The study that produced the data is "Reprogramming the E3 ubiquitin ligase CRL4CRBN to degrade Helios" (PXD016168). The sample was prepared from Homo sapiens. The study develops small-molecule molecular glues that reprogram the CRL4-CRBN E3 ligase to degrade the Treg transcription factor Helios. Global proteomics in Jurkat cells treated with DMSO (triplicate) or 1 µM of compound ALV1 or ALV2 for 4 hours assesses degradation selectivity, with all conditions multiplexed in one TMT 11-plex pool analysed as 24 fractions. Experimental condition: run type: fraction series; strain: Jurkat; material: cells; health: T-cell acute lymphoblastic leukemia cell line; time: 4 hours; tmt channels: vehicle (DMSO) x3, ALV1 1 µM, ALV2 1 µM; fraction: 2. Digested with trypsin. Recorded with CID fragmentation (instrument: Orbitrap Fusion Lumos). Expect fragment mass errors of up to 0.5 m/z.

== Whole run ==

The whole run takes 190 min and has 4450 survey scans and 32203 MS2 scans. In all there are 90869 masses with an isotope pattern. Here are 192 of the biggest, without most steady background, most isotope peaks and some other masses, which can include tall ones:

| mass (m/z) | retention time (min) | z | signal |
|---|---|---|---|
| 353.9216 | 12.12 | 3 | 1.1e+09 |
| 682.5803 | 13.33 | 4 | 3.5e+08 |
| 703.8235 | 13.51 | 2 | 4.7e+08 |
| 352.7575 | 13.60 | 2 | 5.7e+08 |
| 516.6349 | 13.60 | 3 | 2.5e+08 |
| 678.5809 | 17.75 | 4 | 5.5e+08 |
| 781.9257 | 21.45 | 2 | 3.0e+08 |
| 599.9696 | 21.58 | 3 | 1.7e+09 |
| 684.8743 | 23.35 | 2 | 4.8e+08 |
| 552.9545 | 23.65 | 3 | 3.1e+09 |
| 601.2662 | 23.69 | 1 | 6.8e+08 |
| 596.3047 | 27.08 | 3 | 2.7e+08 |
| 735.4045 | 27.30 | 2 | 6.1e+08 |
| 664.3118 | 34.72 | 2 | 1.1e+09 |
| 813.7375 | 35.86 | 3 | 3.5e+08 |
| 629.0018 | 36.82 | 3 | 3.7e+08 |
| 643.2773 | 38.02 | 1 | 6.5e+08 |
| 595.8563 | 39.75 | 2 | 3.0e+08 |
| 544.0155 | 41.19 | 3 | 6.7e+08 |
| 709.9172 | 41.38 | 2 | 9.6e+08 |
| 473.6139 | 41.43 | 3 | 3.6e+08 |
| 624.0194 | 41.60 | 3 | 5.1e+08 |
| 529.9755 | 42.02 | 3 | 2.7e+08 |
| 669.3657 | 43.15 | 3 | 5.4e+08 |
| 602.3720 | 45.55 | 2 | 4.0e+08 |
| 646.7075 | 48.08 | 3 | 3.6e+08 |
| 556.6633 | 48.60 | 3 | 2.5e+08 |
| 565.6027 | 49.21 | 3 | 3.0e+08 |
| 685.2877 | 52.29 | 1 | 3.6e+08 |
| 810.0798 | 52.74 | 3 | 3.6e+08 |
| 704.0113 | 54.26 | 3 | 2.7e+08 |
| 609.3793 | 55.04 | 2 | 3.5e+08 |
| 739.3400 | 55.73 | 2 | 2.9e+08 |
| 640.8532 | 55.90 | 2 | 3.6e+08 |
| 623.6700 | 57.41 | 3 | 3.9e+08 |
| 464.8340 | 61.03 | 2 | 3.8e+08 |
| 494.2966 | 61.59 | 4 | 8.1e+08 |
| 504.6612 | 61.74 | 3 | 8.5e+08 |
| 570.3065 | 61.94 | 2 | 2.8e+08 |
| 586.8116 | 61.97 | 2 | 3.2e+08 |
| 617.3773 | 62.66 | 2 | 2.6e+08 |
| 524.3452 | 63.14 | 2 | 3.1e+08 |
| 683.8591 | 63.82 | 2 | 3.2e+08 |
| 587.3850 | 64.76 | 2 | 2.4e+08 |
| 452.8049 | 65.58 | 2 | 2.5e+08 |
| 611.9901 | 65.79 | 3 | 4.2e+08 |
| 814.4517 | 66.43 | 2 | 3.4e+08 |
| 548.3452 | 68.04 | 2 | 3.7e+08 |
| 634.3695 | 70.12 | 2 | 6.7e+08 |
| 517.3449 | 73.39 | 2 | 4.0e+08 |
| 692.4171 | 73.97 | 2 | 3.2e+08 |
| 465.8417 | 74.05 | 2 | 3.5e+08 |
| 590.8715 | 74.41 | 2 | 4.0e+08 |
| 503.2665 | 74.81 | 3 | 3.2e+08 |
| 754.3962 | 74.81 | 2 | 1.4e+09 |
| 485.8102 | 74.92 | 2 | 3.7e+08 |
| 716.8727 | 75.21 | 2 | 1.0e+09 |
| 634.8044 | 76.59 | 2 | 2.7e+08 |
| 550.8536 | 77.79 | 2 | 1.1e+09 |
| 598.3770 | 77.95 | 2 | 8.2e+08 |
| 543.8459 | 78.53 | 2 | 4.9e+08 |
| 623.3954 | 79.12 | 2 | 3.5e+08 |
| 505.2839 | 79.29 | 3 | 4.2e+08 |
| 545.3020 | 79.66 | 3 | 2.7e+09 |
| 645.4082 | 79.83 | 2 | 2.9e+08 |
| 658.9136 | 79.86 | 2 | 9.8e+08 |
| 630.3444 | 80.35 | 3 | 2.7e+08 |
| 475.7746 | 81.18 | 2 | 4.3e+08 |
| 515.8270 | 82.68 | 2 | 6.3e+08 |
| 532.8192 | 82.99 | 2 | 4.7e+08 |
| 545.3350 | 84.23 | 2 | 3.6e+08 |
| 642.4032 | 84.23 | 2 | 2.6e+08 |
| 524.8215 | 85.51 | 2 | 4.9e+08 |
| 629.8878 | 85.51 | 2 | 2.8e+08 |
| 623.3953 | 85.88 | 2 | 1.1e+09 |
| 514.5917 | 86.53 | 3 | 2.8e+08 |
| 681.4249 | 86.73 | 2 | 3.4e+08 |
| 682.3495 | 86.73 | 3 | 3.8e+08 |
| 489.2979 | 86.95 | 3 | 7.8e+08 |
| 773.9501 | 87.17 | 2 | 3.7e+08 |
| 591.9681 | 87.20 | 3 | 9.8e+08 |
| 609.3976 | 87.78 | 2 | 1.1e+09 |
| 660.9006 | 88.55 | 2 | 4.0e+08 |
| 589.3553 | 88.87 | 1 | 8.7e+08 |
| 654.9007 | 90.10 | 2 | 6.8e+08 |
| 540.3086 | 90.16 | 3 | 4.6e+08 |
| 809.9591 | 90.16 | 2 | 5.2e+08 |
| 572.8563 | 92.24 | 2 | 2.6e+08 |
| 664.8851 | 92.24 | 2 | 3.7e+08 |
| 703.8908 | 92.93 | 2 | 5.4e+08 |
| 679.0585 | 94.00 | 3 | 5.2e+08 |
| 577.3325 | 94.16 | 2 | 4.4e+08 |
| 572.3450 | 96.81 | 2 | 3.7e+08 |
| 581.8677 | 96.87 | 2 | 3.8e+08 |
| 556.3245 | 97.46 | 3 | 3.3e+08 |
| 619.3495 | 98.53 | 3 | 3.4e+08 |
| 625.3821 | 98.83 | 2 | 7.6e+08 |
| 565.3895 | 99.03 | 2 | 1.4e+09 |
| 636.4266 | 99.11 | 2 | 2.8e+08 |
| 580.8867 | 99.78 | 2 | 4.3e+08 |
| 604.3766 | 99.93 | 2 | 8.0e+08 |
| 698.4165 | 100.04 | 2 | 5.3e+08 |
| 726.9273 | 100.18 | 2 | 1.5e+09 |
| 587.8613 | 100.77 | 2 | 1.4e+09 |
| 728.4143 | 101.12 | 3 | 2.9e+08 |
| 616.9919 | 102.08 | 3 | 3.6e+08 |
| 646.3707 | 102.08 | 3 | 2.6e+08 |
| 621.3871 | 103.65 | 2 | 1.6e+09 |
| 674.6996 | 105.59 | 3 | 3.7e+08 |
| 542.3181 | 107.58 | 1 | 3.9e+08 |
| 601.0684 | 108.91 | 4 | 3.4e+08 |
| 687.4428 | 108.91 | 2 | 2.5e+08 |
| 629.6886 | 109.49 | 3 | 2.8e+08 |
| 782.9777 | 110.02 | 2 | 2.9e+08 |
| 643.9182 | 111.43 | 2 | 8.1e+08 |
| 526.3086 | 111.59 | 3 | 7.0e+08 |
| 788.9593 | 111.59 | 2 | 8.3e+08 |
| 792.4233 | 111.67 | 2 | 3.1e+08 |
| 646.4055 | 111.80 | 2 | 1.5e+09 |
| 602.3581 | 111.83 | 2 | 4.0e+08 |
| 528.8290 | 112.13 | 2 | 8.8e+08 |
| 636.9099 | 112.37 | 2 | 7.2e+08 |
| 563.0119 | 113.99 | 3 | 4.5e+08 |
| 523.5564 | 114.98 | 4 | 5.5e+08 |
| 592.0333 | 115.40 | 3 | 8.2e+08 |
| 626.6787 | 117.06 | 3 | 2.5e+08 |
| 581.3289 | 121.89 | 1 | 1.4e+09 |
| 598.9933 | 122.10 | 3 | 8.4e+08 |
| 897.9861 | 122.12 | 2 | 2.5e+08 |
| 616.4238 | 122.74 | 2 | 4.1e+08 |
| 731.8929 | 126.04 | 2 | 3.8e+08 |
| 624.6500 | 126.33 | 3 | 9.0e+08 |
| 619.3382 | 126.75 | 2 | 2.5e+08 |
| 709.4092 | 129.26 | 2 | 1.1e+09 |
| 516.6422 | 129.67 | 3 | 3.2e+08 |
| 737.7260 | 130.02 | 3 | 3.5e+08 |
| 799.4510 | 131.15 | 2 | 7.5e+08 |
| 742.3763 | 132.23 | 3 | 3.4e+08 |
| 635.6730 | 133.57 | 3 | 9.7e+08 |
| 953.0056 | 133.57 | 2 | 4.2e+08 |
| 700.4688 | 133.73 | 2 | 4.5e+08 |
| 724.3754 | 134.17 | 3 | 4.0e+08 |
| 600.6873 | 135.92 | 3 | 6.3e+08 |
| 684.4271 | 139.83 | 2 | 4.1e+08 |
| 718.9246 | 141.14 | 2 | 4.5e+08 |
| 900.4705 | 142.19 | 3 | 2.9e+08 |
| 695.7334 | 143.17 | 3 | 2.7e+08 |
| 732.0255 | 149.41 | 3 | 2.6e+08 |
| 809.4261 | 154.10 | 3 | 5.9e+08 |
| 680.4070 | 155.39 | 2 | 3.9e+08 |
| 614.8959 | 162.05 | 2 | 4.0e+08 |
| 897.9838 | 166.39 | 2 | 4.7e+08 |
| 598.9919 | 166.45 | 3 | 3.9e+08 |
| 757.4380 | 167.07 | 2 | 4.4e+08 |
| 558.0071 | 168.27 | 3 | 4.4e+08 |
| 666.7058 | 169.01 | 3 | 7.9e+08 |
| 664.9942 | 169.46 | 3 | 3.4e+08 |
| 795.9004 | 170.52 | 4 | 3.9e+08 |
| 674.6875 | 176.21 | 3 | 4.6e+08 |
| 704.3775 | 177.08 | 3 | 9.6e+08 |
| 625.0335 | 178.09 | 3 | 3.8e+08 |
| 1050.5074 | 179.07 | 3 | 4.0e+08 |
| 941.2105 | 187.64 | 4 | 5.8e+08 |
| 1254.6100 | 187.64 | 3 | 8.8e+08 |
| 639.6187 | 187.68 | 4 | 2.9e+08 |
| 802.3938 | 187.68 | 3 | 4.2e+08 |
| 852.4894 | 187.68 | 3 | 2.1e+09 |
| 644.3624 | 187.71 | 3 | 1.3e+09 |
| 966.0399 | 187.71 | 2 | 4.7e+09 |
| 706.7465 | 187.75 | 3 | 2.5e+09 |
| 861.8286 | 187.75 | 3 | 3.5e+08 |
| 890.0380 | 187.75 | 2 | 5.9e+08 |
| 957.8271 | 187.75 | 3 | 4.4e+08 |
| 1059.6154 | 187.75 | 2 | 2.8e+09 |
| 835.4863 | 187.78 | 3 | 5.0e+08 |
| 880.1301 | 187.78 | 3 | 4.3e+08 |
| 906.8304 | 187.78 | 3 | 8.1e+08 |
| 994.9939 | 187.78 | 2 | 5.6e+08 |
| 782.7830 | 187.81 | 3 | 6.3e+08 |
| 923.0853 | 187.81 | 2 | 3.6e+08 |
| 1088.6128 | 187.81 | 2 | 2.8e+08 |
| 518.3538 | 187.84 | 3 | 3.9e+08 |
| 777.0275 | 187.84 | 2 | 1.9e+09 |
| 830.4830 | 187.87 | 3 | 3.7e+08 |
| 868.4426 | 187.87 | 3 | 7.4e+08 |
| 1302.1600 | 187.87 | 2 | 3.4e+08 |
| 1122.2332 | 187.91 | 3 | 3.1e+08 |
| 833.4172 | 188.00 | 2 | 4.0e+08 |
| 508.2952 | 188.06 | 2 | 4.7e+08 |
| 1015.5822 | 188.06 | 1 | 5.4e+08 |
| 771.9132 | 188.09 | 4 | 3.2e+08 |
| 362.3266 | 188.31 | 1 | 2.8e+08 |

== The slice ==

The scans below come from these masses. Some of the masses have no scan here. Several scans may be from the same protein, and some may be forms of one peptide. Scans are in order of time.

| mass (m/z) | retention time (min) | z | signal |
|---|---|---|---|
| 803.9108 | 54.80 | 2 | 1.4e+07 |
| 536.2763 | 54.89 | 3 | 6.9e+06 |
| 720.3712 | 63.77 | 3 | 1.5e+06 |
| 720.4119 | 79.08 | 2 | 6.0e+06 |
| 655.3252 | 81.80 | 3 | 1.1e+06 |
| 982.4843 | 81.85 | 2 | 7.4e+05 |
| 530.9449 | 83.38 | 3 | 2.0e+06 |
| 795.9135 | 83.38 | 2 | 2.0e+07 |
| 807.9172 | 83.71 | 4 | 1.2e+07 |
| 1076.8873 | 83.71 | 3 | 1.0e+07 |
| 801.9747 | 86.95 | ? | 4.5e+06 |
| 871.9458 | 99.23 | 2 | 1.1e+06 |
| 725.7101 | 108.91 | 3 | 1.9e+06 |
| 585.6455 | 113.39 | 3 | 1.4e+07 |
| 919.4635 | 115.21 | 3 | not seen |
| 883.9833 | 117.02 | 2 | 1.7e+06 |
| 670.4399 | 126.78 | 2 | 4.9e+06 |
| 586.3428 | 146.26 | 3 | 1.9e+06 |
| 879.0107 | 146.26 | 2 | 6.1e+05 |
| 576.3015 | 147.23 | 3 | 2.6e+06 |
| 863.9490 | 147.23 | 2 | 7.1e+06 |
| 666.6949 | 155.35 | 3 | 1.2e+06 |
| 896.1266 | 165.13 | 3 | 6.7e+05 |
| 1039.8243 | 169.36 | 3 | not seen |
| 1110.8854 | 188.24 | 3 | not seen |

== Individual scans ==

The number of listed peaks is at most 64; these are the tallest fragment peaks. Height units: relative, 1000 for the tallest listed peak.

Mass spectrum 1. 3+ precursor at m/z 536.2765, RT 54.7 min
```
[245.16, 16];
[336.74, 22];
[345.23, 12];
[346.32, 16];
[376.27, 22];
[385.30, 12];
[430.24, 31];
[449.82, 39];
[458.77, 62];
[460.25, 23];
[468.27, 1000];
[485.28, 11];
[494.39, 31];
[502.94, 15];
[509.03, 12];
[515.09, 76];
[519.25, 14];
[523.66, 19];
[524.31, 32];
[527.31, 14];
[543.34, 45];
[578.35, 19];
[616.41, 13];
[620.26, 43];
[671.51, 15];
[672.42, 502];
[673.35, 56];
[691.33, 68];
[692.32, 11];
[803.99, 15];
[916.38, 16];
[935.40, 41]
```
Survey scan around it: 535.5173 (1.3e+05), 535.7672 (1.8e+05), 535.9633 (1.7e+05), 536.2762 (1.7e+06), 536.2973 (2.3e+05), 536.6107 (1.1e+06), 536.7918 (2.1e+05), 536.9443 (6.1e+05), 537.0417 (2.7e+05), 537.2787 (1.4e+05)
First choice: [TMT6plex]-TVIEPM[Oxidation]AC[Carbamidomethyl]DGLR
Assignment confidence: confident
Next best: none
From: Plasma membrane calcium-transporting ATPase 4 (ATP2B4, P23634)
Assigned peaks: y4 at 460.25, y5 at 620.26, y6 at 691.33, y8 at 935.40, y8 2+ at 468.27, b2 at 430.24, b3 at 543.34, b4 at 672.42, b4 2+ at 336.74, b6 2+ at 458.77, b7 2+ at 494.39, b6-H2O 2+ at 449.82, b4 iso1 at 673.35, y6 iso1 at 692.32

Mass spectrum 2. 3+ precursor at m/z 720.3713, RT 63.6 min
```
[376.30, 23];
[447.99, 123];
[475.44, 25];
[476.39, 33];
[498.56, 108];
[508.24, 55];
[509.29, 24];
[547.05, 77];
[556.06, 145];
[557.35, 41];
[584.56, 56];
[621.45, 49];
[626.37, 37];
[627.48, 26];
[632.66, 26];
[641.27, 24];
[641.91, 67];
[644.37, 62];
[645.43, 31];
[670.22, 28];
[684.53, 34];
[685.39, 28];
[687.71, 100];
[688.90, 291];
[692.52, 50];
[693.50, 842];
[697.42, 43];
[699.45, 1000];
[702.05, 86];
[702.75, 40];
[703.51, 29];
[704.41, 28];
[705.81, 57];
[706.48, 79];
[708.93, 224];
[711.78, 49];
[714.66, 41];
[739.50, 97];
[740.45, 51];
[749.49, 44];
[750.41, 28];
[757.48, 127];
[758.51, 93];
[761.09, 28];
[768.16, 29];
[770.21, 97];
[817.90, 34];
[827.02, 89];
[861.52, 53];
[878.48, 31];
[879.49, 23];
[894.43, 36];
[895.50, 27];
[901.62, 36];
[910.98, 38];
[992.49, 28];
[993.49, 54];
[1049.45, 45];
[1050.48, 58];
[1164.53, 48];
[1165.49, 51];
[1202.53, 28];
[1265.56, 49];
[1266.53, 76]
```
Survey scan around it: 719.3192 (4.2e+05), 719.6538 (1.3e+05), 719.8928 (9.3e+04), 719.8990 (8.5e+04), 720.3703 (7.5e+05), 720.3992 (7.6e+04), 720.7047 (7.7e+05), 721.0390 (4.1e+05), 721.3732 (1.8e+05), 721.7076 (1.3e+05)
First choice: [TMT6plex]-DLVSIHTDGNEQLSVM[Oxidation]R
Assignment confidence: confident
Next best: none
From: Echinoderm microtubule-associated protein-like 4 (EML4, Q9HC35)
Assigned peaks: y4 at 508.24, y5 at 621.45, y7 at 878.48, y8 at 992.49, y9 at 1049.45, y10 at 1164.53, y11 at 1265.56, y12 2+ at 702.05, b3 at 557.35, b4 at 644.37, b5 at 757.48, b6 at 894.43, b6 2+ at 447.99, b7 2+ at 498.56, b8 2+ at 556.06, b11 2+ at 705.81, b12 2+ at 770.21, b4-H2O at 626.37, b5-H2O at 739.50, y4 iso1 at 509.29, b4 iso1 at 645.43, b5-H2O iso1 at 740.45, y7 iso1 at 879.49

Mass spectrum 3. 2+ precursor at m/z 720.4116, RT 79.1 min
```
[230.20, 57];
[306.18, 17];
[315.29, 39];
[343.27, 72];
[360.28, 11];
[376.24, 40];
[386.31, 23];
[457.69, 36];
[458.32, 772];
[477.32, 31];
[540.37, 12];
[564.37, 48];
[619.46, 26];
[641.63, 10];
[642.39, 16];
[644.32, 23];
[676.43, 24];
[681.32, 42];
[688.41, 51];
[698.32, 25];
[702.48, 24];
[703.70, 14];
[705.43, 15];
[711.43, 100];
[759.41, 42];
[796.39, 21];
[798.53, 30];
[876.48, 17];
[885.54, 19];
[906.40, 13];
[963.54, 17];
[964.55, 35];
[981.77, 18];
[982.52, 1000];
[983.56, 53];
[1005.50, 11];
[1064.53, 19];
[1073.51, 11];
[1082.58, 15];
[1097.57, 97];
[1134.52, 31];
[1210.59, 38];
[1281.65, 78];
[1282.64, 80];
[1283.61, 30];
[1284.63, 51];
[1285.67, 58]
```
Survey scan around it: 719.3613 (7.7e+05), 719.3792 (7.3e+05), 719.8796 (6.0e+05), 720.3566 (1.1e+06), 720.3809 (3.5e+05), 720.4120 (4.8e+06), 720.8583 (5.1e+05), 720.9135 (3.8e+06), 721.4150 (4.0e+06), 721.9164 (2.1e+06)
First choice: [TMT6plex]-LDPSSFSTK[TMT6plex]
Assignment confidence: confident
Next best: none
From: Kinesin-like protein KIF18A (KIF18A, Q8NI77)
Assigned peaks: y1 at 376.24, y2 at 477.32, y3 at 564.37, y5 at 798.53, y7 at 982.52, y8 at 1097.57, b1 at 343.27, b2 at 458.32, b4 at 642.39, b6 at 876.48, b7 at 963.54, b8 at 1064.53, y7-H2O at 964.55, a1 at 315.29, y7 iso1 at 983.56

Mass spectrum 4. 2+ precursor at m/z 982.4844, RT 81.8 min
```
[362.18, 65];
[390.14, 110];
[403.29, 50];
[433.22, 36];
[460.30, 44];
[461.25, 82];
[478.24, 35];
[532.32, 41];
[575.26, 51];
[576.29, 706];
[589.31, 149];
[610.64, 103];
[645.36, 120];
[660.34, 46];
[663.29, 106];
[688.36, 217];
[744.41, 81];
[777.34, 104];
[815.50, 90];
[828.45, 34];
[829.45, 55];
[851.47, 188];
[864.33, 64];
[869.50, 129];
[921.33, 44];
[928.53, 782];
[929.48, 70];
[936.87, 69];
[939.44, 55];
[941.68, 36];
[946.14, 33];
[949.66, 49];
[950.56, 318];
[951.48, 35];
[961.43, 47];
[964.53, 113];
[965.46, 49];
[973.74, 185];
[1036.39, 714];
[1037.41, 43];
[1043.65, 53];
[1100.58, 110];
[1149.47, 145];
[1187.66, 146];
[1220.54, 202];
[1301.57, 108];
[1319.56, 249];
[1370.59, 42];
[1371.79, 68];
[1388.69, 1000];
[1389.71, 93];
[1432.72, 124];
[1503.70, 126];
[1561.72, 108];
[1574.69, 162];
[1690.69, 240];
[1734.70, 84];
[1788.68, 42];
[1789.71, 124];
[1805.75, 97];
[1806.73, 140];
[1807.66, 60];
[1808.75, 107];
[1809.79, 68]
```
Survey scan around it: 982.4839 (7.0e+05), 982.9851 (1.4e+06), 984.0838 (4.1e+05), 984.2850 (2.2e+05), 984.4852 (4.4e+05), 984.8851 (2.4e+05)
First choice: [TMT6plex]-C[Carbamidomethyl]ADSNSGDIAVIEEVR
Assignment confidence: confident
Next best: none
From: General transcription factor 3C polypeptide 1 (GTF3C1, Q12789)
Assigned peaks: y3 at 403.29, y4 at 532.32, y5 at 645.36, y6 at 744.41, y7 at 815.50, y8 at 928.53, y9 at 1043.65, y10 at 1100.58, y11 at 1187.66, y13 at 1388.69, y14 at 1503.70, y15 at 1574.69, b1 at 390.14, b2 at 461.25, b3 at 576.29, b4 at 663.29, b5 at 777.34, b6 at 864.33, b7 at 921.33, b8 at 1036.39, b9 at 1149.47, b10 at 1220.54, b11 at 1319.56, b12 at 1432.72, b13 at 1561.72, b14 at 1690.69, b15 at 1789.71, y13-H2O at 1370.59, y13-NH3 at 1371.79, a1 at 362.18, a2 at 433.22, y12 or b11-H2O at 1301.57, precursor-H2O 2+ at 973.74, y8 iso1 at 929.48, b8 iso1 at 1037.41, y13 iso1 at 1389.71

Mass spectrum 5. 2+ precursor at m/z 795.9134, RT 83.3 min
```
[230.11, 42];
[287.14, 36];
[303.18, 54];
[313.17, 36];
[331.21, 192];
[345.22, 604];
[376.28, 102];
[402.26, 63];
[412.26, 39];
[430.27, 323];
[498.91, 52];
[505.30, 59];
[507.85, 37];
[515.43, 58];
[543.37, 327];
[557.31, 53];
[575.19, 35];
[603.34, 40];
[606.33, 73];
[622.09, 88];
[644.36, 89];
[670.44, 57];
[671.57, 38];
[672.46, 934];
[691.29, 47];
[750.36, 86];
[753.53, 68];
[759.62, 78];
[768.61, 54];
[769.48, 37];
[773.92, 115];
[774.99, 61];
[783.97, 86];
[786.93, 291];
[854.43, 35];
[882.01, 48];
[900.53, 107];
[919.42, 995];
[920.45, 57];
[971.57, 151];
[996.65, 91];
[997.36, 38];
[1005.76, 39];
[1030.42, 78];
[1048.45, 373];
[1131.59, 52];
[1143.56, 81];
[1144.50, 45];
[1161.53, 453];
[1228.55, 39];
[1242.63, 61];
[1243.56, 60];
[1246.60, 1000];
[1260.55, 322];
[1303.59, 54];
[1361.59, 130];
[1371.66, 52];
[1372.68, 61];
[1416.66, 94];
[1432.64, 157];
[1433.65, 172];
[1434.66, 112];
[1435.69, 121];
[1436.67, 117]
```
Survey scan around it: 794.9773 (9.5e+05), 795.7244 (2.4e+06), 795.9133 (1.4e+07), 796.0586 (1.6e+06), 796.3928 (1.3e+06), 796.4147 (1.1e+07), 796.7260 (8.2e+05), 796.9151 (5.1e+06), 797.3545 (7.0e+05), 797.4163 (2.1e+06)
Compared with scan 1, the neutral mass is about 16.00 Da lighter. Shared peaks include scan 1's b2, b3, b4 and y6. Shifted by that mass: scan 1's y8 to 919.42.
First choice: [TMT6plex]-TVIEPMAC[Carbamidomethyl]DGLR
Assignment confidence: confident
Next best: none
From: Plasma membrane calcium-transporting ATPase 4 (ATP2B4, P23634)
Assigned peaks: y3 at 345.22, y6 at 691.29, y8 at 919.42, y9 at 1048.45, y10 at 1161.53, y11 at 1260.55, b1 at 331.21, b2 at 430.27, b3 at 543.37, b4 at 672.46, b5 at 769.48, b6 at 900.53, b7 at 971.57, b8 at 1131.59, b9 at 1246.60, b10 at 1303.59, b11 at 1416.66, y5-NH3 at 603.34, y9-H2O at 1030.42, y10-H2O at 1143.56, y11-H2O at 1242.63, y11-H2O 2+ at 622.09, b2-H2O at 412.26, b9-H2O at 1228.55, a1 at 303.18, a2 at 402.26, a3 at 515.43, a4 at 644.36, precursor-H2O 2+ at 786.93, y8 iso1 at 920.45

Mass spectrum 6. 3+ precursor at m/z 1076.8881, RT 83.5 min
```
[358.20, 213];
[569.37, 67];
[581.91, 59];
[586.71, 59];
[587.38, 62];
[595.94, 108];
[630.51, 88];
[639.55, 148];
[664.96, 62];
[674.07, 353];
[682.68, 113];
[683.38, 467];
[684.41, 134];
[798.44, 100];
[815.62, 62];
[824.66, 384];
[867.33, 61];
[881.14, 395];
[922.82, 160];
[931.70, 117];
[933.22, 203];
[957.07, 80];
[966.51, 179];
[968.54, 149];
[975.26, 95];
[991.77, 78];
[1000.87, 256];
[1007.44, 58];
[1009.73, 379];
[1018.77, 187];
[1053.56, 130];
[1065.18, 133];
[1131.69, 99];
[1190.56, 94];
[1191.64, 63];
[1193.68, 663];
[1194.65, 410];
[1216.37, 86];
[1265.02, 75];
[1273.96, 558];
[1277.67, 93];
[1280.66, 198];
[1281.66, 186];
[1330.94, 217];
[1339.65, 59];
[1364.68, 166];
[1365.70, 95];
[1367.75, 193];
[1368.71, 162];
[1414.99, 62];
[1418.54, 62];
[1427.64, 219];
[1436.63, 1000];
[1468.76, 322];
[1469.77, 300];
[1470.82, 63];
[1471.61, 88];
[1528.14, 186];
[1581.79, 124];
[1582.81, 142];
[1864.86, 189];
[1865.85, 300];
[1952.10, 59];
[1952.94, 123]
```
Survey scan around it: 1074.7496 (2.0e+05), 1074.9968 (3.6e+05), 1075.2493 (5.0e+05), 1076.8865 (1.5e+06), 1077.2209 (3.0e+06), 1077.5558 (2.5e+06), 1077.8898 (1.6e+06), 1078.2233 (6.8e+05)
First choice: [TMT6plex]-QPPGTQQSHSSPGEITSSPQGLDNPALLR
Assignment confidence: confident
Next best: none
From: Protein DDI1 homolog 2 (DDI2, Q5TDH0)
Assigned peaks: y5 at 569.37, y6 at 683.38, y7 at 798.44, y9 at 968.54, y11 at 1193.68, y12 at 1280.66, y13 at 1367.75, y14 at 1468.76, y15 at 1581.79, y18 at 1864.86, y18 2+ at 933.22, y19 at 1952.10, y26 2+ at 1339.65, y28 2+ at 1436.63, b1 at 358.20, b7 at 966.51, b8 at 1053.56, b9 at 1190.56, b9 2+ at 595.94, b10 at 1277.67, b10 2+ at 639.55, b11 at 1364.68, b11 2+ at 682.68, b14 2+ at 824.66, b15 2+ at 881.14, b16 2+ at 931.70, b17 2+ at 975.26, b18 2+ at 1018.77, b22 2+ at 1216.37, b23 2+ at 1273.96, b24 2+ at 1330.94, b26 2+ at 1414.99, b27 2+ at 1471.61, b28 2+ at 1528.14, b14-H2O 2+ at 815.62, b18-H2O 2+ at 1009.73, y28-NH3 2+ or y28-H2O 2+ at 1427.64, y6 iso1 at 684.41, b9 iso1 at 1191.64, y11 iso1 at 1194.65, y12 iso1 at 1281.66, b11 iso1 at 1365.70, y13 iso1 at 1368.71, y14 iso1 at 1469.77, y15 iso1 at 1582.81

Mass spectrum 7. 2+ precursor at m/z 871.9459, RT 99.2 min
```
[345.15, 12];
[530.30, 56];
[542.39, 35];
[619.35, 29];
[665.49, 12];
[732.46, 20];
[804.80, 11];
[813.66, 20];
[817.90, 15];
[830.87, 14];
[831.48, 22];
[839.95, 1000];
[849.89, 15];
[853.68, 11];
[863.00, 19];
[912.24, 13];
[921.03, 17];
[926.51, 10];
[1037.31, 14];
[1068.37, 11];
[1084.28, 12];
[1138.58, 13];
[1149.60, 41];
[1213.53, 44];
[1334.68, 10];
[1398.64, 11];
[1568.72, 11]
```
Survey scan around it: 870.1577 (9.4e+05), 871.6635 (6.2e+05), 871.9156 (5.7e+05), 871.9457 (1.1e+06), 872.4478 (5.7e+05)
First choice: [TMT6plex]-DM[Oxidation]LTQTYDLIER
Assignment confidence: probable
Next best: none
From: General transcription factor 3C polypeptide 1 (GTF3C1, Q12789)
Assigned peaks: y4 at 530.30, b1 at 345.15, b8 at 1213.53, b11 at 1568.72

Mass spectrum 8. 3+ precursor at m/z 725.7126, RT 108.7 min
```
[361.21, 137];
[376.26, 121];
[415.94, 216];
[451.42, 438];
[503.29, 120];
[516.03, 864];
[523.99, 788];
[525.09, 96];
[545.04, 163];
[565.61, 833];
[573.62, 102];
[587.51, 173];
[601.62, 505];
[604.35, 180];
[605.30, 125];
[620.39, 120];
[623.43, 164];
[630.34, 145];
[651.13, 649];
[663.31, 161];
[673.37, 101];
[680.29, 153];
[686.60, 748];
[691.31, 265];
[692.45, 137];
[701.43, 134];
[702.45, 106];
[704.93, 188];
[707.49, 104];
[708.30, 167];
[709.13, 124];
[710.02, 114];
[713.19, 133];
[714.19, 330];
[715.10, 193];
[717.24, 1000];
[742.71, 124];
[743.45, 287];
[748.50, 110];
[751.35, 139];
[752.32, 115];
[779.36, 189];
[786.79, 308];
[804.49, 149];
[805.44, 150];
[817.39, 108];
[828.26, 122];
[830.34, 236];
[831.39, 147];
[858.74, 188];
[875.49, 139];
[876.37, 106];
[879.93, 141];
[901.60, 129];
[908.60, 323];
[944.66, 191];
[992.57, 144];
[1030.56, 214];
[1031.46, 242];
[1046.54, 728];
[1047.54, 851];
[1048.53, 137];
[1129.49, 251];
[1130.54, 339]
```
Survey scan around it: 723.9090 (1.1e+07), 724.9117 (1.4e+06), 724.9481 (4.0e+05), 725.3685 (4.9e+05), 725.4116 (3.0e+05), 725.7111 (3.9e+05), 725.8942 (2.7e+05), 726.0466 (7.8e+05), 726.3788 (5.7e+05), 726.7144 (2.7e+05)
First choice: [TMT6plex]-EAAEAEAEVPVVQYVGER
Assignment confidence: probable
Next best: none
From: RCC1-like G exchanging factor-like protein (RCC1L, Q96I51)
Assigned peaks: y3 at 361.21, y5 at 623.43, y6 at 751.35, y6 2+ at 376.26, y9 at 1046.54, y9 2+ at 523.99, y10 2+ at 573.62, b4 at 630.34, b5 at 701.43, b6 at 830.34, b7 at 901.60, b8 at 1030.56, b9 at 1129.49, b9 2+ at 565.61, b11 2+ at 663.31, b14 2+ at 858.74, y12 2+ or a5 at 673.37, b6 iso1 at 831.39

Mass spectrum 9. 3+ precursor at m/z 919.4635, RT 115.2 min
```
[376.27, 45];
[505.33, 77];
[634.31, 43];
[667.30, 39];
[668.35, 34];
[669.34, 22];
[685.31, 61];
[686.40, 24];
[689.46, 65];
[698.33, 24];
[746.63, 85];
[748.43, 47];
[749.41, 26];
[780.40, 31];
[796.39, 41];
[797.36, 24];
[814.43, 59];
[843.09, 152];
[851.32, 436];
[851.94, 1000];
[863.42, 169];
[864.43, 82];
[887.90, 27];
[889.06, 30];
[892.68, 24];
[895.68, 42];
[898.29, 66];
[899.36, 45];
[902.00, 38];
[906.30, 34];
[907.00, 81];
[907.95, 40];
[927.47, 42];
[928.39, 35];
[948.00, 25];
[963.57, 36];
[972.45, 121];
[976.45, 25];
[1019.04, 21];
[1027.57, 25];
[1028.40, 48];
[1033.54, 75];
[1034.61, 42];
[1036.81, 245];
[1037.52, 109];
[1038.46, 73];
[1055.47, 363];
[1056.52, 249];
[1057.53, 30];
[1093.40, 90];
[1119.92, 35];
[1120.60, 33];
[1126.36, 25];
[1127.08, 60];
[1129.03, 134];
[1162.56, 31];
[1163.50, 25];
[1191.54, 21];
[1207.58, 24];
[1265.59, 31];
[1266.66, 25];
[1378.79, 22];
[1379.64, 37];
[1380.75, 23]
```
First choice: TQDGVALEIQPLNSQEGIDNEEK[TMT6plex]
Assignment confidence: confident
Next best: none
From: Plasma membrane calcium-transporting ATPase 4 (ATP2B4, P23634)
Assigned peaks: y1 at 376.27, y2 at 505.33, y3 at 634.31, y4 at 748.43, y5 at 863.42, y6 at 976.45, y7 at 1033.54, y8 at 1162.56, y11 2+ at 746.63, y13 2+ at 851.32, y15 2+ at 972.45, y16 2+ at 1036.81, y17 2+ at 1093.40, y18 2+ at 1129.03, b7 at 685.31, b8 at 814.43, b9 at 927.47, b10 at 1055.47, b12 at 1265.59, b13 at 1379.64, b7-H2O at 667.30, b8-H2O at 796.39, b10-H2O at 1037.52, b7 iso1 at 686.40, y4 iso1 at 749.41, y5 iso1 at 864.43, y7 iso1 at 1034.61, b10 iso1 at 1056.52, y8 iso1 at 1163.50, b12 iso1 at 1266.66, b13 iso1 at 1380.75

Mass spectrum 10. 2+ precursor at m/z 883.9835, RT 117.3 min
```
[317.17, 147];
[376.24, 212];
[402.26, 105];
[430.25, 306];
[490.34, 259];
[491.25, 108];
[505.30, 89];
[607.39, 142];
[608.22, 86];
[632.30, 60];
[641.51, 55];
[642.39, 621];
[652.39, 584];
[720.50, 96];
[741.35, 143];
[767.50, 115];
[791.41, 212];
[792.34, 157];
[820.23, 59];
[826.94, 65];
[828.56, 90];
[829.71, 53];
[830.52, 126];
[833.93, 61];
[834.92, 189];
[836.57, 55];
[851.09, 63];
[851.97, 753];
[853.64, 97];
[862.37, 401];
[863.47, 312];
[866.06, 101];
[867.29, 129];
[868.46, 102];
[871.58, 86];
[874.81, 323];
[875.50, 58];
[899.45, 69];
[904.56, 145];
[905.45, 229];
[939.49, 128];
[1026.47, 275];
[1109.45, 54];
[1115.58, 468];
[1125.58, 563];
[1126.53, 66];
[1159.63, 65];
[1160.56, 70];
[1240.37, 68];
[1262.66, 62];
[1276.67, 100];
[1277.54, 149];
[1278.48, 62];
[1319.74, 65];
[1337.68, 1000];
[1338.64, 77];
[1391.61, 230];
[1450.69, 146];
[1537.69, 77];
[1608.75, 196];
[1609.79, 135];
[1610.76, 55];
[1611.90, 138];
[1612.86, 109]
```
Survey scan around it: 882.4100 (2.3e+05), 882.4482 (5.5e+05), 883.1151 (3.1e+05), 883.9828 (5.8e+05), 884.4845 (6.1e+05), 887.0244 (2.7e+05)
First choice: [TMT6plex]-SLPDVSATDFEK[TMT6plex]
Assignment confidence: confident
Next best: none
From: Ketohexokinase (KHK, P50053)
Assigned peaks: y1 at 376.24, y2 at 505.30, y3 at 652.39, y4 at 767.50, y5 at 868.46, y6 at 939.49, y7 at 1026.47, y8 at 1125.58, y10 at 1337.68, y11 at 1450.69, b1 at 317.17, b2 at 430.25, b4 at 642.39, b5 at 741.35, b6 at 828.56, b7 at 899.45, b9 at 1115.58, b10 at 1262.66, b11 at 1391.61, y10-H2O at 1319.74, a2 at 402.26, precursor-H2O 2+ at 874.81, b6 iso1 at 829.71, y8 iso1 at 1126.53, y10 iso1 at 1338.64

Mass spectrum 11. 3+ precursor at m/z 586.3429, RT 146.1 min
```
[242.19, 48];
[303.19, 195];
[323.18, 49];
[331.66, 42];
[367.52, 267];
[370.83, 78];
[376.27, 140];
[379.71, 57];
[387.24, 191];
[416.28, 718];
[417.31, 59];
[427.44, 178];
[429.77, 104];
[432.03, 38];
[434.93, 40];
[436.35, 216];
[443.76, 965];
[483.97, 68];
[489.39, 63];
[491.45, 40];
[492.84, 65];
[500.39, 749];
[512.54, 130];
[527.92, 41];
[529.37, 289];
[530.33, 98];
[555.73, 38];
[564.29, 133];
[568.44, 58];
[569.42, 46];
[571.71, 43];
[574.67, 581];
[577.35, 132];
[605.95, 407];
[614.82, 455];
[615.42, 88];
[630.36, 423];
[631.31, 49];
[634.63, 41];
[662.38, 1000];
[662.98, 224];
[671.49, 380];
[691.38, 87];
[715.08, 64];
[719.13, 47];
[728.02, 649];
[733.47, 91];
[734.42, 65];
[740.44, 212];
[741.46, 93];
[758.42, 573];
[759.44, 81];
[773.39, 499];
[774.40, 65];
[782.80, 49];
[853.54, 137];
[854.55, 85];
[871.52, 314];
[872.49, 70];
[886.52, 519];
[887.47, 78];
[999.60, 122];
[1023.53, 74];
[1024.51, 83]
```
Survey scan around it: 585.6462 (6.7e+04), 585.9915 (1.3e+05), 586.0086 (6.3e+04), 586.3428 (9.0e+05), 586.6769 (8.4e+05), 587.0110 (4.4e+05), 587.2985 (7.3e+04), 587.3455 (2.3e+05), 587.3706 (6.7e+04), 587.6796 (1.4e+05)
First choice: [TMT6plex]-ATQDQILQTLIQR
Assignment confidence: confident
Next best: none
From: Putative Polycomb group protein ASXL2 (ASXL2, Q76L83)
Assigned peaks: y2 at 303.19, y3 at 416.28, y4 at 529.37, y5 at 630.36, y6 at 758.42, y6 2+ at 379.71, y7 at 871.52, y7 2+ at 436.35, y8 2+ at 492.84, b5 at 773.39, b5 2+ at 387.24, b6 at 886.52, b6 2+ at 443.76, b7 at 999.60, b7 2+ at 500.39, b8 2+ at 564.29, b10 2+ at 671.49, b11 2+ at 728.02, y6-H2O at 740.44, y7-H2O at 853.54, y7-H2O 2+ at 427.44, b6-H2O 2+ at 434.93, b7-H2O 2+ at 491.45, b10-H2O 2+ at 662.38, b9 2+ or y10 2+ at 614.82, y3 iso1 at 417.31, y5 iso1 at 631.31, y6-H2O iso1 at 741.46, y6 iso1 at 759.44, b5 iso1 at 774.40, y7-H2O iso1 at 854.55, y7 iso1 at 872.49, b6 iso1 at 887.47

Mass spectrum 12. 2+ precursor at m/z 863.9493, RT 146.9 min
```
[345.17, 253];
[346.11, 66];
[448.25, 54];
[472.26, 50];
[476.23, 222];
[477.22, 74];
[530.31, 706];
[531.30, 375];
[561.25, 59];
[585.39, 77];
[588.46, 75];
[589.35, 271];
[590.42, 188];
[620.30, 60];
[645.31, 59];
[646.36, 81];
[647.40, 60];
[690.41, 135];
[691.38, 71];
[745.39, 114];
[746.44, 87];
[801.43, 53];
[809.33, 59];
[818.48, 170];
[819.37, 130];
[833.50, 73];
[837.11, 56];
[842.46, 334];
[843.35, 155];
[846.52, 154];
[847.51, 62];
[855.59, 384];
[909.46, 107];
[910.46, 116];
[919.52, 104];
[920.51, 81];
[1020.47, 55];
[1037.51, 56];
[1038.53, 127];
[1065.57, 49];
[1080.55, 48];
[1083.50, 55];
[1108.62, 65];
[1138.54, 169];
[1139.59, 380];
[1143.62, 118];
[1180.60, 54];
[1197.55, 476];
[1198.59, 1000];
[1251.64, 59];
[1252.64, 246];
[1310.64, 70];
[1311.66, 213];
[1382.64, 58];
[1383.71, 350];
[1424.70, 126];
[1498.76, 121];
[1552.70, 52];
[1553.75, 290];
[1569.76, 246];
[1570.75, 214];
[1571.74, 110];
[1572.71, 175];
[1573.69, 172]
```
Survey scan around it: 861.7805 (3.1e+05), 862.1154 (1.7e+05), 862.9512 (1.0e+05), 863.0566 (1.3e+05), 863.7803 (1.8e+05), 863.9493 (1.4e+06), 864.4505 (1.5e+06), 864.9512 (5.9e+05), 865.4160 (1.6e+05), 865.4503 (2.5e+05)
Against scan 7, the neutral mass is about 15.99 Da lighter. Shared peaks include that scan's b1 and y4. Moved by the same mass: that scan's b8 to 1197.55, b11 to 1552.70.
First choice: [TMT6plex]-DMLTQTYDLIER
Assignment confidence: confident
Next best: none
From: General transcription factor 3C polypeptide 1 (GTF3C1, Q12789)
Assigned peaks: y4 at 530.31, y5 at 645.31, y7 at 909.46, y8 at 1037.51, y9 at 1138.54, y10 at 1251.64, y11 at 1382.64, b1 at 345.17, b2 at 476.23, b3 at 589.35, b4 at 690.41, b5 at 818.48, b6 at 919.52, b8 at 1197.55, b9 at 1310.64, b11 at 1552.70, y8-NH3 at 1020.47, b5-NH3 at 801.43, b7-NH3 at 1065.57, b8-NH3 at 1180.60, a2 at 448.25, b2 iso1 at 477.22, b4 iso1 at 691.38

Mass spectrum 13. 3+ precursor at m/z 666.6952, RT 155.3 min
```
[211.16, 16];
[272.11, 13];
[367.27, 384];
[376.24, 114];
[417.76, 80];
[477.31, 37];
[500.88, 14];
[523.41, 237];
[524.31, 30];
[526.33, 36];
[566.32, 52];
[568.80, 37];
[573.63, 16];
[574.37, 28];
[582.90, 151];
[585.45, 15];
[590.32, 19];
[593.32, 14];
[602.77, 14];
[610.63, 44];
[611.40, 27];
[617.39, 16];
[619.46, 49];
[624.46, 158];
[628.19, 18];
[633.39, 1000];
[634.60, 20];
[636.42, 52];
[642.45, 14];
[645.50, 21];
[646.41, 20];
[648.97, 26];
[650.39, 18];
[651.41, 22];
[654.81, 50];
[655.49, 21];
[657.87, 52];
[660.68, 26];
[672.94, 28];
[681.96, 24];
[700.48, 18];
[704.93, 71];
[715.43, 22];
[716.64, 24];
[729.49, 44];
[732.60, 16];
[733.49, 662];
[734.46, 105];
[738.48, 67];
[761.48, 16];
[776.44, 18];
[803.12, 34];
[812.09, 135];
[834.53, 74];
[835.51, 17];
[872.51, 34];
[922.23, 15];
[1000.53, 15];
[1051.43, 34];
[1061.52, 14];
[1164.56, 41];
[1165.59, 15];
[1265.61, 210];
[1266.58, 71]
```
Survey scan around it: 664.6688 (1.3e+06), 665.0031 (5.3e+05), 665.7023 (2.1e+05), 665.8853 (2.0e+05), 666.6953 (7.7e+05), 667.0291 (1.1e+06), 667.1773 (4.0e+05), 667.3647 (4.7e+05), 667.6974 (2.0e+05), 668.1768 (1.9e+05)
First choice: HVNTNPLC[Carbamidomethyl]DLTPIFK[TMT6plex]
Assignment confidence: confident
Next best: none
From: Nuclear pore complex protein Nup50 (NUP50, Q9UKX7)
Assigned peaks: y1 at 376.24, y2 at 523.41, y3 at 636.42, y4 at 733.49, y4 2+ at 367.27, y5 at 834.53, y5 2+ at 417.76, b5 at 566.32, b7 at 776.44, b9 at 1051.43, b9 2+ at 526.33, b10 at 1164.56, b10 2+ at 582.90, b11 at 1265.61, b11 2+ at 633.39, b12 2+ at 681.96, b13 2+ at 738.48, b14 2+ at 812.09, y3-NH3 at 619.46, y4-H2O at 715.43, y13-H2O 2+ at 872.51, b11-H2O 2+ at 624.46, b12-H2O 2+ at 672.94, b13-H2O 2+ at 729.49, y2 iso1 at 524.31, y4 iso1 at 734.46, y5 iso1 at 835.51, b10 iso1 at 1165.59, b11 iso1 at 1266.58

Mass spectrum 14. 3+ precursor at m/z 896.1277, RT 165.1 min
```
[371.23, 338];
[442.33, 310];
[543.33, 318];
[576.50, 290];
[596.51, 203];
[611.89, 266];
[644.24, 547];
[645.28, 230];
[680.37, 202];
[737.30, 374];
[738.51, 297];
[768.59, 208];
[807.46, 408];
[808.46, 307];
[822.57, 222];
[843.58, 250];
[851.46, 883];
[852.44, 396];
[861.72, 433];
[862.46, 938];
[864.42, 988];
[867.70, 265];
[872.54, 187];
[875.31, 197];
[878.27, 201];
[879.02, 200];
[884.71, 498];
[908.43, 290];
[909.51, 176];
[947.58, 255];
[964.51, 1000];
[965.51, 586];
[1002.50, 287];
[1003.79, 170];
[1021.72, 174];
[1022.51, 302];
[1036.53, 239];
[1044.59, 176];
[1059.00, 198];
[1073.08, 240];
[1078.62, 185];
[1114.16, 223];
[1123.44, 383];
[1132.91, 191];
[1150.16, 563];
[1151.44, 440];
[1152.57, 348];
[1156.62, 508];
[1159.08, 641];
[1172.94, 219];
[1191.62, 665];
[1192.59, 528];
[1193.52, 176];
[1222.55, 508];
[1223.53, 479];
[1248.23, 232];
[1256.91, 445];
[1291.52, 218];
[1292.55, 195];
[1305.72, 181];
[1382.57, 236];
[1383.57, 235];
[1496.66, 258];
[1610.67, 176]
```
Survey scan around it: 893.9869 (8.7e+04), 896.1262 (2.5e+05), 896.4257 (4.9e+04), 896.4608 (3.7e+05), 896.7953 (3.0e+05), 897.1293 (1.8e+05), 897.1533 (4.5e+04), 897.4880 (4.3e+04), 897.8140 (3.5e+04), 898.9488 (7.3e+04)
First choice: [TMT6plex]-IWDYTQDAC[Carbamidomethyl]INILNGHTAPVR
Assignment confidence: confident
Next best: none
From: WD repeat-containing protein 17 (WDR17, Q8IZU2)
Assigned peaks: y3 at 371.23, y4 at 442.33, y5 at 543.33, y6 at 680.37, y7 at 737.30, y8 at 851.46, y9 at 964.51, y11 at 1191.62, y11 2+ at 596.51, y14 2+ at 768.59, y20 2+ at 1172.94, b3 at 644.24, b4 at 807.46, b5 at 908.43, b6 at 1036.53, b7 at 1151.44, b7 2+ at 576.50, b8 at 1222.55, b8 2+ at 611.89, b9 at 1382.57, b12 2+ at 861.72, b15 2+ at 1003.79, b17 2+ at 1123.44, b20 2+ at 1256.91, y9-NH3 at 947.58, b17-H2O 2+ at 1114.16, b3 iso1 at 645.28, y8 iso1 at 852.44, b5 iso1 at 909.51, y9 iso1 at 965.51, b7 iso1 at 1152.57, y11 iso1 at 1192.59, b8 iso1 at 1223.53, b9 iso1 at 1383.57

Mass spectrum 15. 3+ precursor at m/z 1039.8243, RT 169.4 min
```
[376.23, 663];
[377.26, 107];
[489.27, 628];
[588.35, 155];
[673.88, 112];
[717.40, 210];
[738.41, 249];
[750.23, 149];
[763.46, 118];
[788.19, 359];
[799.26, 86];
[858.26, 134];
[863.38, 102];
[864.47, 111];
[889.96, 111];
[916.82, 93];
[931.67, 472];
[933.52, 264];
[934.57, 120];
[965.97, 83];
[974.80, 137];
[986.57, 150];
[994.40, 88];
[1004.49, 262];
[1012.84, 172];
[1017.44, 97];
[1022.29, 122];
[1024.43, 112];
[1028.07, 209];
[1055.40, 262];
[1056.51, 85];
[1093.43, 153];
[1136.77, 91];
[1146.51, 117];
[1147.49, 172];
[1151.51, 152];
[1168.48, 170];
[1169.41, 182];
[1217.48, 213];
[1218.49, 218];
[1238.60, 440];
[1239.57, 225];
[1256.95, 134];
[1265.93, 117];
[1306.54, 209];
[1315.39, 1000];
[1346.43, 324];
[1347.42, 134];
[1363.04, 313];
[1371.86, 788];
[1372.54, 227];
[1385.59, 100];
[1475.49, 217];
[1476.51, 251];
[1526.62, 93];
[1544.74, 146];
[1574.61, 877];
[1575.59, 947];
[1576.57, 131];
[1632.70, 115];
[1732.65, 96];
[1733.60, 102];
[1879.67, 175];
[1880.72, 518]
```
First choice: [TMT6plex]-NWDQEDEAEEVGTFSM[Oxidation]ASEEVLK[TMT6plex]
Assignment confidence: confident
Next best: none
From: Nuclear pore complex protein Nup50 (NUP50, Q9UKX7)
Assigned peaks: y1 at 376.23, y2 at 489.27, y3 at 588.35, y4 at 717.40, y6 at 933.52, y7 at 1004.49, y8 at 1151.51, y9 at 1238.60, y10 at 1385.59, y16 2+ at 986.57, b6 at 1017.44, b7 at 1146.51, b8 at 1217.48, b9 at 1346.43, b9 2+ at 673.88, b10 at 1475.49, b10 2+ at 738.41, b11 at 1574.61, b11 2+ at 788.19, b13 at 1732.65, b14 at 1879.67, b17 2+ at 1093.43, b18 2+ at 1136.77, b20 2+ at 1265.93, b21 2+ at 1315.39, b22 2+ at 1371.86, y12-H2O 2+ at 763.46, b14-H2O 2+ at 931.67, y1 iso1 at 377.26, y6 iso1 at 934.57, y9 iso1 at 1239.57, b9 iso1 at 1347.42, b11 iso1 at 1575.59, b13 iso1 at 1733.60

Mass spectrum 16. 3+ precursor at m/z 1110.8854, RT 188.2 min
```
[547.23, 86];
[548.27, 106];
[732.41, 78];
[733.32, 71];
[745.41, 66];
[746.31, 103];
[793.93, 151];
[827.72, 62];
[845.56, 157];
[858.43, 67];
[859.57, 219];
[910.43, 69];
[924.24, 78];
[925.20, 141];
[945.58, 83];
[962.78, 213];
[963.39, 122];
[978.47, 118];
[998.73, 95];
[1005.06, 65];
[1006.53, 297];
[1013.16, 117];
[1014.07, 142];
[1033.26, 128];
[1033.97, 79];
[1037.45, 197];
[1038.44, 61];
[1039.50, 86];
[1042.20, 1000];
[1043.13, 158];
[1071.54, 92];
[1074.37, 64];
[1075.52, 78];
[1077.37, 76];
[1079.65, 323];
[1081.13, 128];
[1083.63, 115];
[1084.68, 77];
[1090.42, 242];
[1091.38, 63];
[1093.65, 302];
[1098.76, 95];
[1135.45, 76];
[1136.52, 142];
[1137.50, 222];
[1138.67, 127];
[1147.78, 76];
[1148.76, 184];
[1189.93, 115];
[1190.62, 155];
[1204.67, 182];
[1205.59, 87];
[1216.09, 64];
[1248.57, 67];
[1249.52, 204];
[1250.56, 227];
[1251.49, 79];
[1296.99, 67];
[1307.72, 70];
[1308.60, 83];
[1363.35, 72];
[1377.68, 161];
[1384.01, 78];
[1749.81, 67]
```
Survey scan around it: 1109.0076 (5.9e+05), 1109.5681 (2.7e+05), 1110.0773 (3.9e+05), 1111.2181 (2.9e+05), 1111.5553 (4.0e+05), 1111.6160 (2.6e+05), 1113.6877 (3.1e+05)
First choice: [Acetyl]-MDEEYDVIVLGTGLTEC[Carbamidomethyl]ILSGIM[Oxidation]SVNGK[TMT6plex]
Assignment confidence: probable
Next best: none
From: Rab GDP dissociation inhibitor alpha (GDI1, P31150)
Assigned peaks: y9 at 1137.50, y10 at 1250.56, y16 2+ at 962.78, y17 2+ at 1013.16, y20 2+ at 1147.78, b7 at 924.24, b8 at 1037.45, b9 at 1136.52, b10 at 1249.52, y3 or b4 at 547.23, b8 iso1 at 1038.44, y9 iso1 at 1138.67, y10 iso1 at 1251.49

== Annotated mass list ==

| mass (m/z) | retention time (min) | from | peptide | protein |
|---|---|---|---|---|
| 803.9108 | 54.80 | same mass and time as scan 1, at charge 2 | [TMT6plex]-TVIEPM[Oxidation]AC[Carbamidomethyl]DGLR | ATP2B4 |
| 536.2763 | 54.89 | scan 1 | [TMT6plex]-TVIEPM[Oxidation]AC[Carbamidomethyl]DGLR | ATP2B4 |
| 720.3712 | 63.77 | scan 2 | [TMT6plex]-DLVSIHTDGNEQLSVM[Oxidation]R | EML4 |
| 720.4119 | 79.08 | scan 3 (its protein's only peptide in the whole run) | [TMT6plex]-LDPSSFSTK[TMT6plex] | KIF18A (rests on one peptide) |
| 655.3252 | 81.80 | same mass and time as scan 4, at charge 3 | [TMT6plex]-C[Carbamidomethyl]ADSNSGDIAVIEEVR | GTF3C1 |
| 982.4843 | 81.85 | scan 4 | [TMT6plex]-C[Carbamidomethyl]ADSNSGDIAVIEEVR | GTF3C1 |
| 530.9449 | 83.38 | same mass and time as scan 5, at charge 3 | [TMT6plex]-TVIEPMAC[Carbamidomethyl]DGLR | ATP2B4 |
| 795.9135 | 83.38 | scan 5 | [TMT6plex]-TVIEPMAC[Carbamidomethyl]DGLR | ATP2B4 |
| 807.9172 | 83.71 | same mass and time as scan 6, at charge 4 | [TMT6plex]-QPPGTQQSHSSPGEITSSPQGLDNPALLR | DDI2 |
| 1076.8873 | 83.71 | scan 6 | [TMT6plex]-QPPGTQQSHSSPGEITSSPQGLDNPALLR | DDI2 |
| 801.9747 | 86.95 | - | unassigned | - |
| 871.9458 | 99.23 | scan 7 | [TMT6plex]-DM[Oxidation]LTQTYDLIER | GTF3C1 |
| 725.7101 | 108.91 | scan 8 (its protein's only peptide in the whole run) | [TMT6plex]-EAAEAEAEVPVVQYVGER | RCC1L (rests on one peptide) |
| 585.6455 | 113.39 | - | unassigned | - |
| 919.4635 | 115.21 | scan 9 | TQDGVALEIQPLNSQEGIDNEEK[TMT6plex] | ATP2B4 |
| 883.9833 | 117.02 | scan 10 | [TMT6plex]-SLPDVSATDFEK[TMT6plex] | KHK |
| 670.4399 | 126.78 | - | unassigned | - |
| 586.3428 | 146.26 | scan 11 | [TMT6plex]-ATQDQILQTLIQR | ASXL2 |
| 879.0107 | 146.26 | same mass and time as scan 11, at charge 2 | [TMT6plex]-ATQDQILQTLIQR | ASXL2 |
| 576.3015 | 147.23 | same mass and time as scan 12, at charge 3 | [TMT6plex]-DMLTQTYDLIER | GTF3C1 |
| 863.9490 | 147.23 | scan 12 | [TMT6plex]-DMLTQTYDLIER | GTF3C1 |
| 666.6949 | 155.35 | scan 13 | HVNTNPLC[Carbamidomethyl]DLTPIFK[TMT6plex] | NUP50 |
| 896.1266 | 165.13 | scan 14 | [TMT6plex]-IWDYTQDAC[Carbamidomethyl]INILNGHTAPVR | WDR17 |
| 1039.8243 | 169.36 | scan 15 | [TMT6plex]-NWDQEDEAEEVGTFSM[Oxidation]ASEEVLK[TMT6plex] | NUP50 |
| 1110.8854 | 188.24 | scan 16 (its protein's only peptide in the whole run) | [Acetyl]-MDEEYDVIVLGTGLTEC[Carbamidomethyl]ILSGIM[Oxidation]SVNGK[TMT6plex] | GDI1 (rests on one peptide) |

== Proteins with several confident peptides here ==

- Scans 1, 5 and 9: 2 peptides of Plasma membrane calcium-transporting ATPase 4 (ATP2B4, P23634). These scans cover residues 315-337 and 625-636 of its 1241 residues.
- Scans 4, 7 and 12: 2 peptides of General transcription factor 3C polypeptide 1 (GTF3C1, Q12789). These scans cover residues 367-378 and 570-585 of its 2109 residues.
- Scans 13 and 15: 2 peptides of Nuclear pore complex protein Nup50 (NUP50, Q9UKX7). These scans cover residues 14-36 and 174-188 of its 468 residues.